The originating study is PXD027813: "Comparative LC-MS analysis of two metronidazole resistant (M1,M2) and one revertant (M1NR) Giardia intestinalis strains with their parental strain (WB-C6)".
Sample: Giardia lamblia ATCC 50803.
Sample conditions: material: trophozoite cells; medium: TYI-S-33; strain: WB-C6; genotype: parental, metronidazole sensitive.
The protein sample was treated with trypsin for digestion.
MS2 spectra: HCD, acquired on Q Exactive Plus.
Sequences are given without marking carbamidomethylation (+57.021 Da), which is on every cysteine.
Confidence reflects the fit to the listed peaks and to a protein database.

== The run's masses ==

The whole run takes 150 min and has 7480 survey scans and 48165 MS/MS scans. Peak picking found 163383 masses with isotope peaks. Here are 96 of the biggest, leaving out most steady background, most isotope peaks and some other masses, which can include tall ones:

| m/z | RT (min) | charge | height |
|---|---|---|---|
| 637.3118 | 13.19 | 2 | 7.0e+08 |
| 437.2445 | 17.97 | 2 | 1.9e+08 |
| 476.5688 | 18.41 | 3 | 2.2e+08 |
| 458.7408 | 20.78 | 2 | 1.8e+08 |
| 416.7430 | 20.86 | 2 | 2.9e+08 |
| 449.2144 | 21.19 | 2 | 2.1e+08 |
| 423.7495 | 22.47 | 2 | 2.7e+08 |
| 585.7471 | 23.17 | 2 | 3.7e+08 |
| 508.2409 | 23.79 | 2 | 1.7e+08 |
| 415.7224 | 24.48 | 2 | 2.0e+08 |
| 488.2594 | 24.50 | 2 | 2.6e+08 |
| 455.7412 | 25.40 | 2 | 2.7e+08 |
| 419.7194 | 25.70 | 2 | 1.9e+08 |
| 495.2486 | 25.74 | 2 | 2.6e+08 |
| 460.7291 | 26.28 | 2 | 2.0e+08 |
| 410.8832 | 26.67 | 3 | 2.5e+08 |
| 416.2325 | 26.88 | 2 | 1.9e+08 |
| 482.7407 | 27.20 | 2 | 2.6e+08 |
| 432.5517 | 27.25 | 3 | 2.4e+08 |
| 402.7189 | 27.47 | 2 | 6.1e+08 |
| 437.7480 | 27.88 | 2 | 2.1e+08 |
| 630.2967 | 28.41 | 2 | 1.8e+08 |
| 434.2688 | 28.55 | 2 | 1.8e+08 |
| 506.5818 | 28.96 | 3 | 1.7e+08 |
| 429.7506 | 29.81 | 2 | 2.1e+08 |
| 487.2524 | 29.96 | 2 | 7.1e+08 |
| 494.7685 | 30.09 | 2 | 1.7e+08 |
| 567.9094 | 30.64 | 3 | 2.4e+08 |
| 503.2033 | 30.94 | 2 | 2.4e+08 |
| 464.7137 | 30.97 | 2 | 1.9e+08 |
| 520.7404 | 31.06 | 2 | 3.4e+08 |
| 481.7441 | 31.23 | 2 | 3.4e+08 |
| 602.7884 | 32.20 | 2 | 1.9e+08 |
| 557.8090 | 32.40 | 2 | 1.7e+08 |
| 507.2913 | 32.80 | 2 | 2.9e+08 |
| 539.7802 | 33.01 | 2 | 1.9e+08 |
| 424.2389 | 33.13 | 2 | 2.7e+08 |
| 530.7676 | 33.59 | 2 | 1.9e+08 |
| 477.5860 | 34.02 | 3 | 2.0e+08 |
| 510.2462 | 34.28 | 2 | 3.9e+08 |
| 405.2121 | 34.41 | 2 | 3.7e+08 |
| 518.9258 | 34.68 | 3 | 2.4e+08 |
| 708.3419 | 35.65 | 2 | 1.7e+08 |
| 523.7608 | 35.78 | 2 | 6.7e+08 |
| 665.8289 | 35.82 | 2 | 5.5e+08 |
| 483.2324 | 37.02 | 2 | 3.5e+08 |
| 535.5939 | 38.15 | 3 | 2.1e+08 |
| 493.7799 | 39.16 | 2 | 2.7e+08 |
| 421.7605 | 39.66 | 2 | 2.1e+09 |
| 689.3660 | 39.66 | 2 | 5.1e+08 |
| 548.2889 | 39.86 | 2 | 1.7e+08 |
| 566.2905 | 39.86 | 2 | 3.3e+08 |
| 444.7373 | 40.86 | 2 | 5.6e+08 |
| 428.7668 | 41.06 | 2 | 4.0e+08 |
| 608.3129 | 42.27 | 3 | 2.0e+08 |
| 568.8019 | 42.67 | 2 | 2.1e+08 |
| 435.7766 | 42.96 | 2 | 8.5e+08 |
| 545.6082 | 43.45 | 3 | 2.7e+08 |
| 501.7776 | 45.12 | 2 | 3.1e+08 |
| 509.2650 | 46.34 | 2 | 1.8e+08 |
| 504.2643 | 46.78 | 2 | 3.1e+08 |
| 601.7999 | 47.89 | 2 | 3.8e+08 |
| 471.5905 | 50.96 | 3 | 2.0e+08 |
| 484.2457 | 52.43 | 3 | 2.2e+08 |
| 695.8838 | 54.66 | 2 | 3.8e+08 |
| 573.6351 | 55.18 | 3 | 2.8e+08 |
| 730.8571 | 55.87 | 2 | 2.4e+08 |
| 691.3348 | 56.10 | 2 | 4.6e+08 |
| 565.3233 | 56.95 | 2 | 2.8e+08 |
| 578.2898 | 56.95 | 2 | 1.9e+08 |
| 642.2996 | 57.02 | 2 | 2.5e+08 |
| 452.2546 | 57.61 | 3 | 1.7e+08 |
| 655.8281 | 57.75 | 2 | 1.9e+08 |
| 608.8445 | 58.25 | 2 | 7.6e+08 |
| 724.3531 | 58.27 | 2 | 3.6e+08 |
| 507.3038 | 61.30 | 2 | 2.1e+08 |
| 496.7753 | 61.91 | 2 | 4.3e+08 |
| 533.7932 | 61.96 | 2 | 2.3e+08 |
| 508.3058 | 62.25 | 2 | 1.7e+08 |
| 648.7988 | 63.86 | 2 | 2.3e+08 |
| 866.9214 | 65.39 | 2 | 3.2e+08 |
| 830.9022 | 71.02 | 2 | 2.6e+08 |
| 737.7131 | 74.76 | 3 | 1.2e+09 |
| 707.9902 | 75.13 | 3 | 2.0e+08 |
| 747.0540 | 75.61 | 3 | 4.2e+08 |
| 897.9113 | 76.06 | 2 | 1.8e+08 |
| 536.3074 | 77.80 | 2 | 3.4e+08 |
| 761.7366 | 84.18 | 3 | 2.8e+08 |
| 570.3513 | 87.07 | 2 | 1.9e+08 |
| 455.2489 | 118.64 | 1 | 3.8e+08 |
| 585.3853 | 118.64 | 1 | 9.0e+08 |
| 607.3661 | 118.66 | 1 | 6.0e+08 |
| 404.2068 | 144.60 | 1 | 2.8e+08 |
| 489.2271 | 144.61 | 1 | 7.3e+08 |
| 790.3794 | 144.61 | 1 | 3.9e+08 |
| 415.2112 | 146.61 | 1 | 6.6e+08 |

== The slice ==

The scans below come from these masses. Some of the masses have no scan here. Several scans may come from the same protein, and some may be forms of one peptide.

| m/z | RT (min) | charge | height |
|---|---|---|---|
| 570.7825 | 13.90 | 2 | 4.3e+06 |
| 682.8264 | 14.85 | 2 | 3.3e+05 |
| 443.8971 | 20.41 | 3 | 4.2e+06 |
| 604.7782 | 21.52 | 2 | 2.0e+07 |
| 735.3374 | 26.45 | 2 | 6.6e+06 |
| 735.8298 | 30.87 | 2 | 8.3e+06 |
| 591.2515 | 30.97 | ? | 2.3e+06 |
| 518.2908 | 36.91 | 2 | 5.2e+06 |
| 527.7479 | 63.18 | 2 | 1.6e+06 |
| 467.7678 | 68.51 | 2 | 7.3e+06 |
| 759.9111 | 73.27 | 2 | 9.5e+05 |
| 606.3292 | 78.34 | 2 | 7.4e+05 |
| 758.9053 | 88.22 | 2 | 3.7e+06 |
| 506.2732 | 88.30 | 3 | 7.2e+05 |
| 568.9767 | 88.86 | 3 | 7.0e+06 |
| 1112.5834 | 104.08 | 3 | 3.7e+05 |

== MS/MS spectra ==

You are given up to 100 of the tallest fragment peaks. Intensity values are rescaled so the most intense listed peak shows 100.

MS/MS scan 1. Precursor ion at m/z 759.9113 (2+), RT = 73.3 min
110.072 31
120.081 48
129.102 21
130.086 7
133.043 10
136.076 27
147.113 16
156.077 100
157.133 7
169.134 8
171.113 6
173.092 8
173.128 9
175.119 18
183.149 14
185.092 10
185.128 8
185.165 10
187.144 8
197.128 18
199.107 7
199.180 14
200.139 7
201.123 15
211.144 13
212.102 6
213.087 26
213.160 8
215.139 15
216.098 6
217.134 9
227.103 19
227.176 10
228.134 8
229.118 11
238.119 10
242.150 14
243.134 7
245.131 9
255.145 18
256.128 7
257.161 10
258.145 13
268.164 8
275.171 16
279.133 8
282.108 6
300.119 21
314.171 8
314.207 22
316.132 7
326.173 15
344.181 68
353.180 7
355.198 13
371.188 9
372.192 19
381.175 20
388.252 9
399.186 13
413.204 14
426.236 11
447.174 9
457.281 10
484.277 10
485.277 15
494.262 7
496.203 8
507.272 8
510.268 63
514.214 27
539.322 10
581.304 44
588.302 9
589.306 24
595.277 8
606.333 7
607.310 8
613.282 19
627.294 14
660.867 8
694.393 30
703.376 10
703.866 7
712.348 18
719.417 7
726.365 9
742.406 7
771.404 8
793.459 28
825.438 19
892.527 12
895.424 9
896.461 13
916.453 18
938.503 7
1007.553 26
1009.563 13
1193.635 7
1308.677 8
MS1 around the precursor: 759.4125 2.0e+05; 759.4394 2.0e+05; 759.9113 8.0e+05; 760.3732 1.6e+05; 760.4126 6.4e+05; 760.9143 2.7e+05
First choice: IPDSVDVVIAPSAVH (confidence 0.99)
Ion assignments:
- H immonium, 110.072
- y1, 156.077
- a2, 183.149
- b2, 211.144
- internal APS-H2O, 238.119
- y2, 255.145
- internal APS, 256.128
- internal SAV, 258.145
- internal PDS-H2O, 282.108
- internal PDS, 300.119
- internal VDV, 314.171
- b3, 326.173
- internal PSAV, 355.198
- internal PDSV, 399.186
- b4, 413.204
- b5-H2O, 494.262
- y5, 510.268
- internal PDSVD, 514.214
- y6, 581.304
- internal PDSVDV, 613.282
- b6, 627.294
- y7, 694.393
- y14 2+, 703.376
- b7, 726.365
- y8, 793.459
- b8, 825.438
- y9, 892.527
- y10, 1007.553
- b10, 1009.563
- b12, 1193.635
- y13, 1308.677

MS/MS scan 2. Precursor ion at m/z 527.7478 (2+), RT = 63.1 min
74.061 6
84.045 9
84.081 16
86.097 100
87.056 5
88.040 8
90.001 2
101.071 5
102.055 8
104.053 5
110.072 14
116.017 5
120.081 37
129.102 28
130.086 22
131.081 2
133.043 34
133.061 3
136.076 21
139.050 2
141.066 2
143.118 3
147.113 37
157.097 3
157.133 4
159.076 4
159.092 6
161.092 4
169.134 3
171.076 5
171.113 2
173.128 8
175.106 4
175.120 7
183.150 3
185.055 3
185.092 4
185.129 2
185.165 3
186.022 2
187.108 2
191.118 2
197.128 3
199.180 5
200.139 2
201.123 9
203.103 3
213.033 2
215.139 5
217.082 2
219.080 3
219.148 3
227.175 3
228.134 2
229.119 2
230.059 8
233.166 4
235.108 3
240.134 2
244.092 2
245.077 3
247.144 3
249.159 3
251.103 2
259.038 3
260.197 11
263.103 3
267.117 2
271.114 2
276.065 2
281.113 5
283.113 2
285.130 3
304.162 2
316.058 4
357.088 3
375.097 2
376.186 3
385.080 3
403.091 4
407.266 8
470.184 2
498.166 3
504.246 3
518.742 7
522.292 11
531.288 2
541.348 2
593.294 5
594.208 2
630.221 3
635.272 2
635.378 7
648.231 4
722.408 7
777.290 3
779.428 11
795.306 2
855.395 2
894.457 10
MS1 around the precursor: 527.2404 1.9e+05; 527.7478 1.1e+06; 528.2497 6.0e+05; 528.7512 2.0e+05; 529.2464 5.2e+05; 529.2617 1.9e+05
First choice: CN(+0.98)GSLDFIK (confidence 0.99)
Ion assignments:
- K-NH3 immonium, 84.081
- L/I immonium, 86.097
- D immonium, 88.040
- F immonium, 120.081
- y1-H2O, 129.102
- y1-NH3, 130.086
- a1, 133.043
- y1, 147.113
- internal SL-CO, 173.128
- internal SL, 201.123
- internal LD, 229.119
- internal DF-CO, 235.108
- b2-NH3, 259.038
- y2, 260.197
- internal DF, 263.103
- b2, 276.065
- b3-NH3, 316.058
- internal LDF, 376.186
- b4-NH3, 403.091
- y3, 407.266
- prec-H2O 2+, 518.742
- y4, 522.292
- b6-H2O, 630.221
- y5, 635.378
- b6, 648.231
- y6, 722.408
- b7-H2O, 777.290
- y7, 779.428
- y8, 894.457

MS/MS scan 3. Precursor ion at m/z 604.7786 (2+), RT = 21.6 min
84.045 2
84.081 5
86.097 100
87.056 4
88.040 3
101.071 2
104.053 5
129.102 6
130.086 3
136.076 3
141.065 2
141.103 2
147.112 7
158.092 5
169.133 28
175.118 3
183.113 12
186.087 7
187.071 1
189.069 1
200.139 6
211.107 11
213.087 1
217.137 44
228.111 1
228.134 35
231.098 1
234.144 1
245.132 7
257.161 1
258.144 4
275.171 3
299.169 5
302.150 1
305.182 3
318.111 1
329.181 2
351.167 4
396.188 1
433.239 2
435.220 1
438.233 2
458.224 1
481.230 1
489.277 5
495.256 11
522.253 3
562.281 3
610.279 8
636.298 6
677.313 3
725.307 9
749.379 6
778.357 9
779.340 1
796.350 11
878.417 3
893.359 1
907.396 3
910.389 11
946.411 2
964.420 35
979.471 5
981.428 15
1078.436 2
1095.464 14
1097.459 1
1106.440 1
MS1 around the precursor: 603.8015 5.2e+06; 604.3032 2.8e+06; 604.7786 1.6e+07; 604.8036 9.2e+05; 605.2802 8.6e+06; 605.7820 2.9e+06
First choice: IMGETDEQSAK (confidence 0.99)
Ion assignments:
- E-H2O immonium, 84.045
- K-NH3 immonium, 84.081
- L/I immonium, 86.097
- D immonium, 88.040
- Q immonium, 101.071
- M immonium, 104.053
- y1-H2O, 129.102
- y1-NH3, 130.086
- y1, 147.112
- internal GE, 187.071
- internal MG, 189.069
- y2-H2O, 200.139
- internal ET-H2O, 213.087
- a2, 217.137
- internal ET, 231.098
- b2, 245.132
- b3, 302.150
- y3, 305.182
- internal MGE, 318.111
- y4, 433.239
- y5, 562.281
- y6, 677.313
- y7, 778.357
- y8, 907.396
- y9-H2O, 946.411
- y9, 964.420
- y10-NH3, 1078.436
- y10, 1095.464

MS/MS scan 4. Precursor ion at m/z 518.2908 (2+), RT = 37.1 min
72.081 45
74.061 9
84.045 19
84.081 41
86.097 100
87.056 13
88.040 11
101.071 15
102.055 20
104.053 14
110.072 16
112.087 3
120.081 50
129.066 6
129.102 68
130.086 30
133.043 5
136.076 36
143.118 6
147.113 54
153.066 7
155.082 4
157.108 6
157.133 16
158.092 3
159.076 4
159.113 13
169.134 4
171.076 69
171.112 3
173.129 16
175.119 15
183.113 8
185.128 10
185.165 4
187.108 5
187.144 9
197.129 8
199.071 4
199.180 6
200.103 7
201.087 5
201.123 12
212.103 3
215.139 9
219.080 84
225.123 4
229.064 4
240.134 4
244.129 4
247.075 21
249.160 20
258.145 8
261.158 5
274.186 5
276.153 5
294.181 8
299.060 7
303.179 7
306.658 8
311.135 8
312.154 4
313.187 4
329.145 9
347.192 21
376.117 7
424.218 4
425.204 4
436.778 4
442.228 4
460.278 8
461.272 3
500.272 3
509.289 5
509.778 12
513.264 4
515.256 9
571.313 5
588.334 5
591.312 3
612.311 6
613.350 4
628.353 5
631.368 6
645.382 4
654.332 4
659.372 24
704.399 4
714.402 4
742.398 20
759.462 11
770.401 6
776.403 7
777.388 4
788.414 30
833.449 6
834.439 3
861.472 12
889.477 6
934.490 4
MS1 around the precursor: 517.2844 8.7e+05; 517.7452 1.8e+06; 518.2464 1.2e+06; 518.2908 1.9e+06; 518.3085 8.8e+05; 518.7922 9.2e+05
First choice: RPFIGGNFK (confidence 0.90)
Ion assignments:
- K-NH3 immonium, 84.081
- L/I immonium, 86.097
- N immonium, 87.056
- R-NH3 immonium, 112.087
- F immonium, 120.081
- y1-H2O, 129.102
- y1-NH3, 130.086
- y1, 147.113
- y2, 294.181
- prec-H2O 2+, 509.289
- prec-NH3 2+, 509.778
- b6, 628.353
- a7, 714.402
- b7, 742.398
Likely interfering peptide: DMEAQIAEK (2+), giving b2 247.075, y2 276.153, y3 347.192, b3 376.117, y4 460.278, y5 588.334, y6 659.372, y7 788.414

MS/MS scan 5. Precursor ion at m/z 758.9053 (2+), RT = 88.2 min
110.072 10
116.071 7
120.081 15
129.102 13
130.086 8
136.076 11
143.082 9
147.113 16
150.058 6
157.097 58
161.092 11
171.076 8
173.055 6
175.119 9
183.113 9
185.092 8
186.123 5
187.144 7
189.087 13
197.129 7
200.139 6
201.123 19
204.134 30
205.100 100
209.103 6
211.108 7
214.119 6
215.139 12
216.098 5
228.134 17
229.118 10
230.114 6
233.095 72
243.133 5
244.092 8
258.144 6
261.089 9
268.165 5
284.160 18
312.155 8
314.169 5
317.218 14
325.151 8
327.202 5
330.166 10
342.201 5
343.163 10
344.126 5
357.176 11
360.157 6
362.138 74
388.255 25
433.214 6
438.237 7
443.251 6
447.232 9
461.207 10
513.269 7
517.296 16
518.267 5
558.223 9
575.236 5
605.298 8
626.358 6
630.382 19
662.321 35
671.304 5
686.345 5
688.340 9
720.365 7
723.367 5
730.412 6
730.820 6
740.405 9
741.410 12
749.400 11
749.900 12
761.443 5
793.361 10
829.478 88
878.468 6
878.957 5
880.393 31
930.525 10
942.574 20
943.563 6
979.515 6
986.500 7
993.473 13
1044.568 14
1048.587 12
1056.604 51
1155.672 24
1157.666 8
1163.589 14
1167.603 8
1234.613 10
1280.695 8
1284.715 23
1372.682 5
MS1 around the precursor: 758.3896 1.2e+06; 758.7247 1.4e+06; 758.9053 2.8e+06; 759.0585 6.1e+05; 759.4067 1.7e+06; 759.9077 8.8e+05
First choice: TMEVNIAQLEALGK (confidence 0.99)
Ion assignments:
- y1-H2O, 129.102
- y1-NH3, 130.086
- y1, 147.113
- y2-H2O, 186.123
- internal NI-CO, 200.139
- internal EV-CO, 201.123
- y2, 204.134
- a2, 205.100
- internal EV-H2O, 211.108
- internal VN, 214.119
- internal LE-CO, 215.139
- internal NI, 228.134
- internal EV, 229.118
- b2, 233.095
- internal LE, 243.133
- internal ME, 261.089
- internal LEA, 314.169
- y3, 317.218
- internal EVN-H2O, 325.151
- internal VNI, 327.202
- internal EVN, 343.163
- b3-H2O, 344.126
- internal MEV, 360.157
- b3, 362.138
- y4, 388.255
- a4, 433.214
- b4, 461.207
- y5, 517.296
- b5-NH3, 558.223
- y6, 630.382
- b6-NH3, 671.304
- b6, 688.340
- y7-NH3, 741.410
- prec-H2O 2+, 749.900
- y8, 829.478
- y10, 1056.604
- y11, 1155.672
- y12, 1284.715

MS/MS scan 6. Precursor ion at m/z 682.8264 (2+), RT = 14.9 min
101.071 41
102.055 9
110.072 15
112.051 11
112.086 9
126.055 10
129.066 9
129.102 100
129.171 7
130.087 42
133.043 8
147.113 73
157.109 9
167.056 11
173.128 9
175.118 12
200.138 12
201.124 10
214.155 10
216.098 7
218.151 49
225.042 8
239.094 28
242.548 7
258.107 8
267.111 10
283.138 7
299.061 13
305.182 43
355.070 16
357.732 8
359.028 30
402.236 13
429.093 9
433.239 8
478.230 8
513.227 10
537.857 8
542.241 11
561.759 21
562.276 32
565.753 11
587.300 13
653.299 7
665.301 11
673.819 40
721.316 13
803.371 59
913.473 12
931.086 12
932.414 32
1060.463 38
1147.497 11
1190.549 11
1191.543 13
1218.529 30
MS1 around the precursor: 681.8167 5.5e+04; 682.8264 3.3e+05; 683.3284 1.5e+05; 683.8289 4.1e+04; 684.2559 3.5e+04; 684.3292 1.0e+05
Compared with scan 3, this peptide measures about 156.10 Da heavier. Recurring here: that scan's y1, y3, y4 and y5.
First choice: RIMGETDEQSAK (confidence 0.99)
Ion assignments:
- Q immonium, 101.071
- E immonium, 102.055
- R-NH3 immonium, 112.086
- y1-H2O, 129.102
- y1-NH3, 130.087
- y1, 147.113
- y2-H2O, 200.138
- y2-NH3, 201.124
- internal QS, 216.098
- y2, 218.151
- internal EQ, 258.107
- y3, 305.182
- y4, 433.239
- y5, 562.276
- b10-NH3 2+, 565.753
- b5, 587.300
- prec-H2O 2+, 673.819
- b7, 803.371
- b8, 932.414
- b9, 1060.463
- b10, 1147.497
- y11-H2O, 1190.549
- y11-NH3, 1191.543
- b11, 1218.529

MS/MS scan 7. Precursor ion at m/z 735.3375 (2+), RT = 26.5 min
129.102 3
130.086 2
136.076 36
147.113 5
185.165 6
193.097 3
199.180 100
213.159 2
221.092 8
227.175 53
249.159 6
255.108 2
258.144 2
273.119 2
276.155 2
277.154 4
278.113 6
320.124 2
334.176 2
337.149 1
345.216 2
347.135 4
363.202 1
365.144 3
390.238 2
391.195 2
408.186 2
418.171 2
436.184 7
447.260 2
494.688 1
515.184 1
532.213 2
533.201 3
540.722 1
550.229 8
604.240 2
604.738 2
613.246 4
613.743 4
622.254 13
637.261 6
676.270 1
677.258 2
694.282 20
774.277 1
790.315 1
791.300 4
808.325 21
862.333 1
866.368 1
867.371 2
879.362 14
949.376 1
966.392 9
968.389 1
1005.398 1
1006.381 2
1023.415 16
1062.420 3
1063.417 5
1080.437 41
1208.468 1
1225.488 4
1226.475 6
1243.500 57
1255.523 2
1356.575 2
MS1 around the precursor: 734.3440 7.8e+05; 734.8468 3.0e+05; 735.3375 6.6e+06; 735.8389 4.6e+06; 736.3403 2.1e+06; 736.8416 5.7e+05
First choice: IIYGGSANGSNCEK (confidence 0.99)
Ion assignments:
- y1-H2O, 129.102
- y1-NH3, 130.086
- Y immonium, 136.076
- y1, 147.113
- internal YG-CO, 193.097
- a2, 199.180
- internal YG, 221.092
- b2, 227.175
- internal IY-CO, 249.159
- internal SAN-H2O, 255.108
- y2-H2O, 258.144
- internal SAN, 273.119
- y2, 276.155
- internal IY, 277.154
- internal YGG, 278.113
- internal IYG, 334.176
- internal YGGS, 365.144
- b3, 390.238
- internal IYGG, 391.195
- y3-H2O, 418.171
- y3, 436.184
- b4, 447.260
- y4-H2O, 532.213
- y4-NH3, 533.201
- y11 2+, 540.722
- y4, 550.229
- y12-H2O 2+, 613.246
- y12-NH3 2+, 613.743
- y12 2+, 622.254
- y5, 637.261
- y6-H2O, 676.270
- y6-NH3, 677.258
- y6, 694.282
- y7-H2O, 790.315
- y7-NH3, 791.300
- y7, 808.325
- y8-NH3, 862.333
- y8, 879.362
- y9-NH3, 949.376
- y9, 966.392
- y10-H2O, 1005.398
- y10-NH3, 1006.381
- y10, 1023.415
- y11-H2O, 1062.420
- y11-NH3, 1063.417
- y11, 1080.437
- y12-H2O, 1225.488
- y12-NH3, 1226.475
- y12, 1243.500
- y13, 1356.575

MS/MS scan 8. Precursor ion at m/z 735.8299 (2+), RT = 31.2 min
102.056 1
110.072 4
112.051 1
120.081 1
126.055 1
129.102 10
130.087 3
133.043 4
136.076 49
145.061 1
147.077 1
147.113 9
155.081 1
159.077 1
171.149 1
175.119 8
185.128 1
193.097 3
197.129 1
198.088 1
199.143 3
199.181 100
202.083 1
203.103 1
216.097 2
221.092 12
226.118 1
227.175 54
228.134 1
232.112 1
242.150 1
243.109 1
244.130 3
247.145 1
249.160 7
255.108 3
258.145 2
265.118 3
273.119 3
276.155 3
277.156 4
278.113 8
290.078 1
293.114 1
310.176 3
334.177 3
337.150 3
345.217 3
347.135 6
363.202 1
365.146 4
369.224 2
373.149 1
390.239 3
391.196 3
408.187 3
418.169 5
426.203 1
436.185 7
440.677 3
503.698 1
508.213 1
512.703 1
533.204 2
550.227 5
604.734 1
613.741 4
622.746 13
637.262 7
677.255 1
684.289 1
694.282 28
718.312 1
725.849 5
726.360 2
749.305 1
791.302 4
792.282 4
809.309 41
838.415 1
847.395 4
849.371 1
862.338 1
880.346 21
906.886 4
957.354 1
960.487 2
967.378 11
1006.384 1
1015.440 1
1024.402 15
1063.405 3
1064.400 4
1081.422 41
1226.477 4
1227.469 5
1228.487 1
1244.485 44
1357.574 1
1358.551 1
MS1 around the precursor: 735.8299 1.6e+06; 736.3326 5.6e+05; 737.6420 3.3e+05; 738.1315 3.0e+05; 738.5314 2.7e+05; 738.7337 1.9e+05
Compared with scan 7, the neutral mass is about 0.98 Da heavier. Shared peaks include that scan's b2, b3, y1, y2, y3, y4, y5 and y6. Shifted by that mass: scan 7's y7 to 809.309, y8 to 880.346, y9 to 967.378, y10 to 1024.402, y11 to 1081.422.
First choice: IIYGGSAN(+0.98)GSNCEK (confidence 0.99)
Ion assignments:
- E immonium, 102.056
- y1-H2O, 129.102
- y1-NH3, 130.087
- C(cam) immonium, 133.043
- Y immonium, 136.076
- internal GS, 145.061
- y1, 147.113
- internal SA, 159.077
- internal YG-CO, 193.097
- internal GSA-H2O, 198.088
- a2, 199.181
- internal SN, 202.083
- internal GSA, 216.097
- internal YG, 221.092
- b2, 227.175
- internal IY-CO, 249.160
- y2-H2O, 258.145
- internal GGSA, 273.119
- y2, 276.155
- internal IY, 277.156
- internal YGG, 278.113
- internal CE, 290.078
- internal IYG, 334.177
- internal YGGS, 365.146
- b3, 390.239
- internal IYGG, 391.196
- y3, 436.185
- y8 2+, 440.677
- y10-H2O 2+, 503.698
- y10 2+, 512.703
- y4-NH3, 533.204
- y4, 550.227
- y12-H2O 2+, 613.741
- y12 2+, 622.746
- y5, 637.262
- y6-NH3, 677.255
- y6, 694.282
- y7-H2O, 791.302
- y7-NH3, 792.282
- y7, 809.309
- y8-H2O, 862.338
- y8, 880.346
- y9, 967.378
- y10-H2O, 1006.384
- y10, 1024.402
- y11-H2O, 1063.405
- y11-NH3, 1064.400
- y11, 1081.422
- y12-H2O, 1226.477
- y12-NH3, 1227.469
- y12, 1244.485
- y13, 1357.574

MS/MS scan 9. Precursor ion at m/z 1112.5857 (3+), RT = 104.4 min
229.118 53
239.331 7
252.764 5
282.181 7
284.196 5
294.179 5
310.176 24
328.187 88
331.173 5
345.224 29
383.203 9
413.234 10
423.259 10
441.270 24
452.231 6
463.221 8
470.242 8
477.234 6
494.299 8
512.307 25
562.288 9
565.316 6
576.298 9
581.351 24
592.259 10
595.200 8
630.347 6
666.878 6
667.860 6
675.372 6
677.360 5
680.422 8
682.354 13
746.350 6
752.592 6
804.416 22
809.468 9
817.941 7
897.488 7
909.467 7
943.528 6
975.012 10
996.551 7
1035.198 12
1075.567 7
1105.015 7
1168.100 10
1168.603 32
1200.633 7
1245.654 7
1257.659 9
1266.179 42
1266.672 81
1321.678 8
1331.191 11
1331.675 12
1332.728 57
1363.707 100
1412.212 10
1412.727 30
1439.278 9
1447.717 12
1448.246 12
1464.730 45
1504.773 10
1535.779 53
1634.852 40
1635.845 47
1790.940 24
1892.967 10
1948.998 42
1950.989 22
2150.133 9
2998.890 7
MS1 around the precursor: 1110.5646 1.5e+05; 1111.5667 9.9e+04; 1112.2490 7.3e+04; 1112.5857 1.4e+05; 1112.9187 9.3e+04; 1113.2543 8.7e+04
First choice: EVVIAYEPVWSIGTGVVATPEQAEEVHVGLR with an M+1 precursor (confidence 0.99)
Ion assignments:
- b2, 229.118
- internal VIA, 284.196
- b3-H2O, 310.176
- b3, 328.187
- y3, 345.224
- b4-H2O, 423.259
- b4, 441.270
- internal PVWS, 470.242
- internal IAYE, 477.234
- b5-H2O, 494.299
- b5, 512.307
- y5, 581.351
- b6, 675.372
- y6, 680.422
- y12 2+, 682.354
- b7, 804.416
- y7, 809.468
- y15 2+, 817.941
- y19 2+, 975.012
- y22 2+, 1168.100
- b10-H2O, 1168.603
- y24-NH3 2+, 1257.659
- y24 2+, 1266.179
- y24 2+ isotope, 1266.672
- y25-H2O 2+, 1321.678
- y12, 1363.707
- y26 2+, 1412.212
- y27 2+, 1447.717
- y13, 1464.730
- y14, 1535.779
- y15, 1634.852
- y15 isotope, 1635.845
- y17, 1790.940
- y19, 1948.998

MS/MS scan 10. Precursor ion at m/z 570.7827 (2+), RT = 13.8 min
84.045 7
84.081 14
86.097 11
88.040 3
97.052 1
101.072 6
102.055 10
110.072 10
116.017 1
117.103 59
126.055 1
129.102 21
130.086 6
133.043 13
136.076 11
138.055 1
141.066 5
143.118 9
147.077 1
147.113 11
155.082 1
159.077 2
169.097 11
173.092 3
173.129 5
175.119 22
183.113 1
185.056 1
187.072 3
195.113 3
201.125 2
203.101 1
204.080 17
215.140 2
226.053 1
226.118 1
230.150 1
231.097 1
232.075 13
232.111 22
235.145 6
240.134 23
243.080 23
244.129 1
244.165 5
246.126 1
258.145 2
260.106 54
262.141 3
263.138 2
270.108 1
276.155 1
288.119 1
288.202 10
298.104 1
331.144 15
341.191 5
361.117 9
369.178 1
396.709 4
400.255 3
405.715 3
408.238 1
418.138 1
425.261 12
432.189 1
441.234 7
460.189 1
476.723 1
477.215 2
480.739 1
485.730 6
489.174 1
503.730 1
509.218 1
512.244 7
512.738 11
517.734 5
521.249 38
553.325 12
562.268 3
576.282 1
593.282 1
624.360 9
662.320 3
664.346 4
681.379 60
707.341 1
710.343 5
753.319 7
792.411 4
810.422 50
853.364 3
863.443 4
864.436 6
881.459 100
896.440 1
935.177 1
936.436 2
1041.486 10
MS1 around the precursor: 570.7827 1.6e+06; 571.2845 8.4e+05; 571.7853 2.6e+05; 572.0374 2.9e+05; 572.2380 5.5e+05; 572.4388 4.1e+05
First choice: VCAEGAQHIR (confidence 0.99)
Ion assignments:
- E-H2O immonium, 84.045
- L/I immonium, 86.097
- Q immonium, 101.072
- E immonium, 102.055
- H immonium, 110.072
- C(cam) immonium, 133.043
- internal EG-CO, 159.077
- y1, 175.119
- internal EG, 187.072
- internal CA-CO, 204.080
- internal CA, 232.075
- a2, 232.111
- b2, 260.106
- y2, 288.202
- b3, 331.144
- y6 2+, 341.191
- internal CAE, 361.117
- y7-H2O 2+, 396.709
- y7 2+, 405.715
- y3-NH3, 408.238
- internal CAEG, 418.138
- y3, 425.261
- a4, 432.189
- y8 2+, 441.234
- b4, 460.189
- y9-H2O 2+, 512.244
- y9-NH3 2+, 512.738
- y9 2+, 521.249
- y4, 553.325
- prec-NH3 2+, 562.268
- y5, 624.360
- y6, 681.379
- y7-H2O, 792.411
- y7, 810.422
- b8, 853.364
- y8-H2O, 863.443
- y8-NH3, 864.436
- y8, 881.459
- y9, 1041.486

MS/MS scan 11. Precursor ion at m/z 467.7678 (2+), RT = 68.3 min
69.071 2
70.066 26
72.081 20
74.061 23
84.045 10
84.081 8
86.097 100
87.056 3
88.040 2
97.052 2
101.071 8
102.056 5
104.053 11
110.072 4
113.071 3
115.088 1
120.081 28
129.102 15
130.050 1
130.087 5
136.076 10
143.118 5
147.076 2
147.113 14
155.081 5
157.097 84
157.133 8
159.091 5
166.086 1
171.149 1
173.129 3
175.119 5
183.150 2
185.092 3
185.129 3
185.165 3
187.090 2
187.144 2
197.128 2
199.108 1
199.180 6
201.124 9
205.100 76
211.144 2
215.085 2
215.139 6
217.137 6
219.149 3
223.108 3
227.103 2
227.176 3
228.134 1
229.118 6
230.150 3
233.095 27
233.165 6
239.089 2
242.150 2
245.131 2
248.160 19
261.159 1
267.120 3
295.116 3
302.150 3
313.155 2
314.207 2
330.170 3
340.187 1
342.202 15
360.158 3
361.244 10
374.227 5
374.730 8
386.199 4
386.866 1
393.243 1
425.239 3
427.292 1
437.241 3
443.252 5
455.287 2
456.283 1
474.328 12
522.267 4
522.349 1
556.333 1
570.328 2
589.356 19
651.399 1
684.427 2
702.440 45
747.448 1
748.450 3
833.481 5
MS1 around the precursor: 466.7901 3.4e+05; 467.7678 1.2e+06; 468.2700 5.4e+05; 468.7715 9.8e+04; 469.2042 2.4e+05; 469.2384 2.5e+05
First choice: TMIDILTK (confidence 0.99)
Ion assignments:
- a1, 74.061
- K-NH3 immonium, 84.081
- L/I immonium, 86.097
- D immonium, 88.040
- M immonium, 104.053
- y1-H2O, 129.102
- y1-NH3, 130.087
- y1, 147.113
- internal LT-CO, 187.144
- internal LT-H2O, 197.128
- internal IL-CO, 199.180
- internal ID-CO, 201.124
- a2, 205.100
- b2-H2O, 215.085
- internal LT, 215.139
- internal MI-CO, 217.137
- internal IL, 227.176
- internal ID, 229.118
- y2-H2O, 230.150
- b2, 233.095
- internal MI, 245.131
- y2, 248.160
- internal IDI, 342.202
- internal MID, 360.158
- y3, 361.244
- internal DILT, 443.252
- internal IDIL, 455.287
- y4, 474.328
- y5, 589.356
- y6-H2O, 684.427
- y6, 702.440
- y7, 833.481

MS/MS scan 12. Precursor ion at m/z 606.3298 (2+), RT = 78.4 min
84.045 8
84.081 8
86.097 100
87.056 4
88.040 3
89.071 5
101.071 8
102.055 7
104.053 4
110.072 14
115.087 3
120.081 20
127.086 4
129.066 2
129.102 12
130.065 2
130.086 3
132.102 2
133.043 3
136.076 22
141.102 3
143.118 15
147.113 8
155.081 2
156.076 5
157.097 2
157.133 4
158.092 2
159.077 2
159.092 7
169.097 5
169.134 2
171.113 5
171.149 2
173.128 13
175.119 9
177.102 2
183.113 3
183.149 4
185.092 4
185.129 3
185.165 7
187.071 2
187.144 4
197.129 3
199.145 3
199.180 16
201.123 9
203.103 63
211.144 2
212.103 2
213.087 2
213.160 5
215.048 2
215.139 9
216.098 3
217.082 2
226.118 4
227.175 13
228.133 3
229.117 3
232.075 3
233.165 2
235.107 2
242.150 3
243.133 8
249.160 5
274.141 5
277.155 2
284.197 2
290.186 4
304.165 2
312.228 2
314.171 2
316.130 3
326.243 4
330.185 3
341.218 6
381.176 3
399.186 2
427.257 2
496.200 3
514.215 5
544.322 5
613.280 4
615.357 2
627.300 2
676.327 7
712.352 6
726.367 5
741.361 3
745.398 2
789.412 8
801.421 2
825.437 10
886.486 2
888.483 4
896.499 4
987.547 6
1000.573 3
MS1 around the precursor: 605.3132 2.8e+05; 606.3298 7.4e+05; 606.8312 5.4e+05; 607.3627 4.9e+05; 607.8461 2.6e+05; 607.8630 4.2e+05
Compared with scan 1, the neutral mass is about 307.16 Da lighter. The peaks in common include scan 1's b2, b6, b7 and b8. Moved by the same mass: that scan's y5 to 203.103 (y2 here), y6 to 274.141 (y3 here).
First choice: IPDSVDVVIAPS (confidence 0.99)
Ion assignments:
- L/I immonium, 86.097
- y1-H2O, 88.040
- a2, 183.149
- y2-H2O, 185.092
- y2, 203.103
- b2, 211.144
- y3, 274.141
- internal VIA, 284.197
- internal VVI, 312.228
- internal VDV, 314.171
- internal PDSV, 399.186
- internal DVVI, 427.257
- internal PDSVD, 514.215
- internal PDSVDV, 613.280
- b6, 627.300
- b7, 726.367
- b8, 825.437
- y9, 886.486

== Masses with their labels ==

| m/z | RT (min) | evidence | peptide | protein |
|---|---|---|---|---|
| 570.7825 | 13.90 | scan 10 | VCAEGAQHIR | Triosephosphate isomerase (P36186) |
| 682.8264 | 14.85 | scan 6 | RIMGETDEQSAK | Triosephosphate isomerase (P36186) |
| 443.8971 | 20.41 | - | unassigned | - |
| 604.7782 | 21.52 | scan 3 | IMGETDEQSAK | Triosephosphate isomerase (P36186) |
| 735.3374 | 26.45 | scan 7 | IIYGGSANGSNCEK | Triosephosphate isomerase (P36186) |
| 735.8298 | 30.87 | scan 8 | IIYGGSAN(+0.98)GSNCEK | Triosephosphate isomerase (P36186) |
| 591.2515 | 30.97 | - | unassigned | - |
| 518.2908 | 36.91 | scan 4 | RPFIGGNFK | Triosephosphate isomerase (P36186) |
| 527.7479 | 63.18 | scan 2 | CN(+0.98)GSLDFIK | Triosephosphate isomerase (P36186) |
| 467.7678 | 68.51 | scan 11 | TMIDILTK | Triosephosphate isomerase (P36186) |
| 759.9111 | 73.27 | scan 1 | IPDSVDVVIAPSAVH | Triosephosphate isomerase (P36186) |
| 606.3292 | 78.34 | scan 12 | IPDSVDVVIAPS | Triosephosphate isomerase (P36186) |
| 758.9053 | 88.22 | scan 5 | TMEVNIAQLEALGK | Triosephosphate isomerase (P36186) |
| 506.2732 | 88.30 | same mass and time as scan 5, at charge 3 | TMEVNIAQLEALGK | Triosephosphate isomerase (P36186) |
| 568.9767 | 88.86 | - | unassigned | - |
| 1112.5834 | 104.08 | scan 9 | EVVIAYEPVWSIGTGVVATPEQAEEVHVGLR with an M+1 precursor | Triosephosphate isomerase (P36186) |

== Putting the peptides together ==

- Scans 1, 2, 3, 4, 5, 6, 7, 8, 9, 10, 11 and 12: 11 peptides of Triosephosphate isomerase (P36186). These scans cover residues 5-22, 33-47, 101-112, 140-153, 164-194, 201-224 and 247-254 of its 257 residues.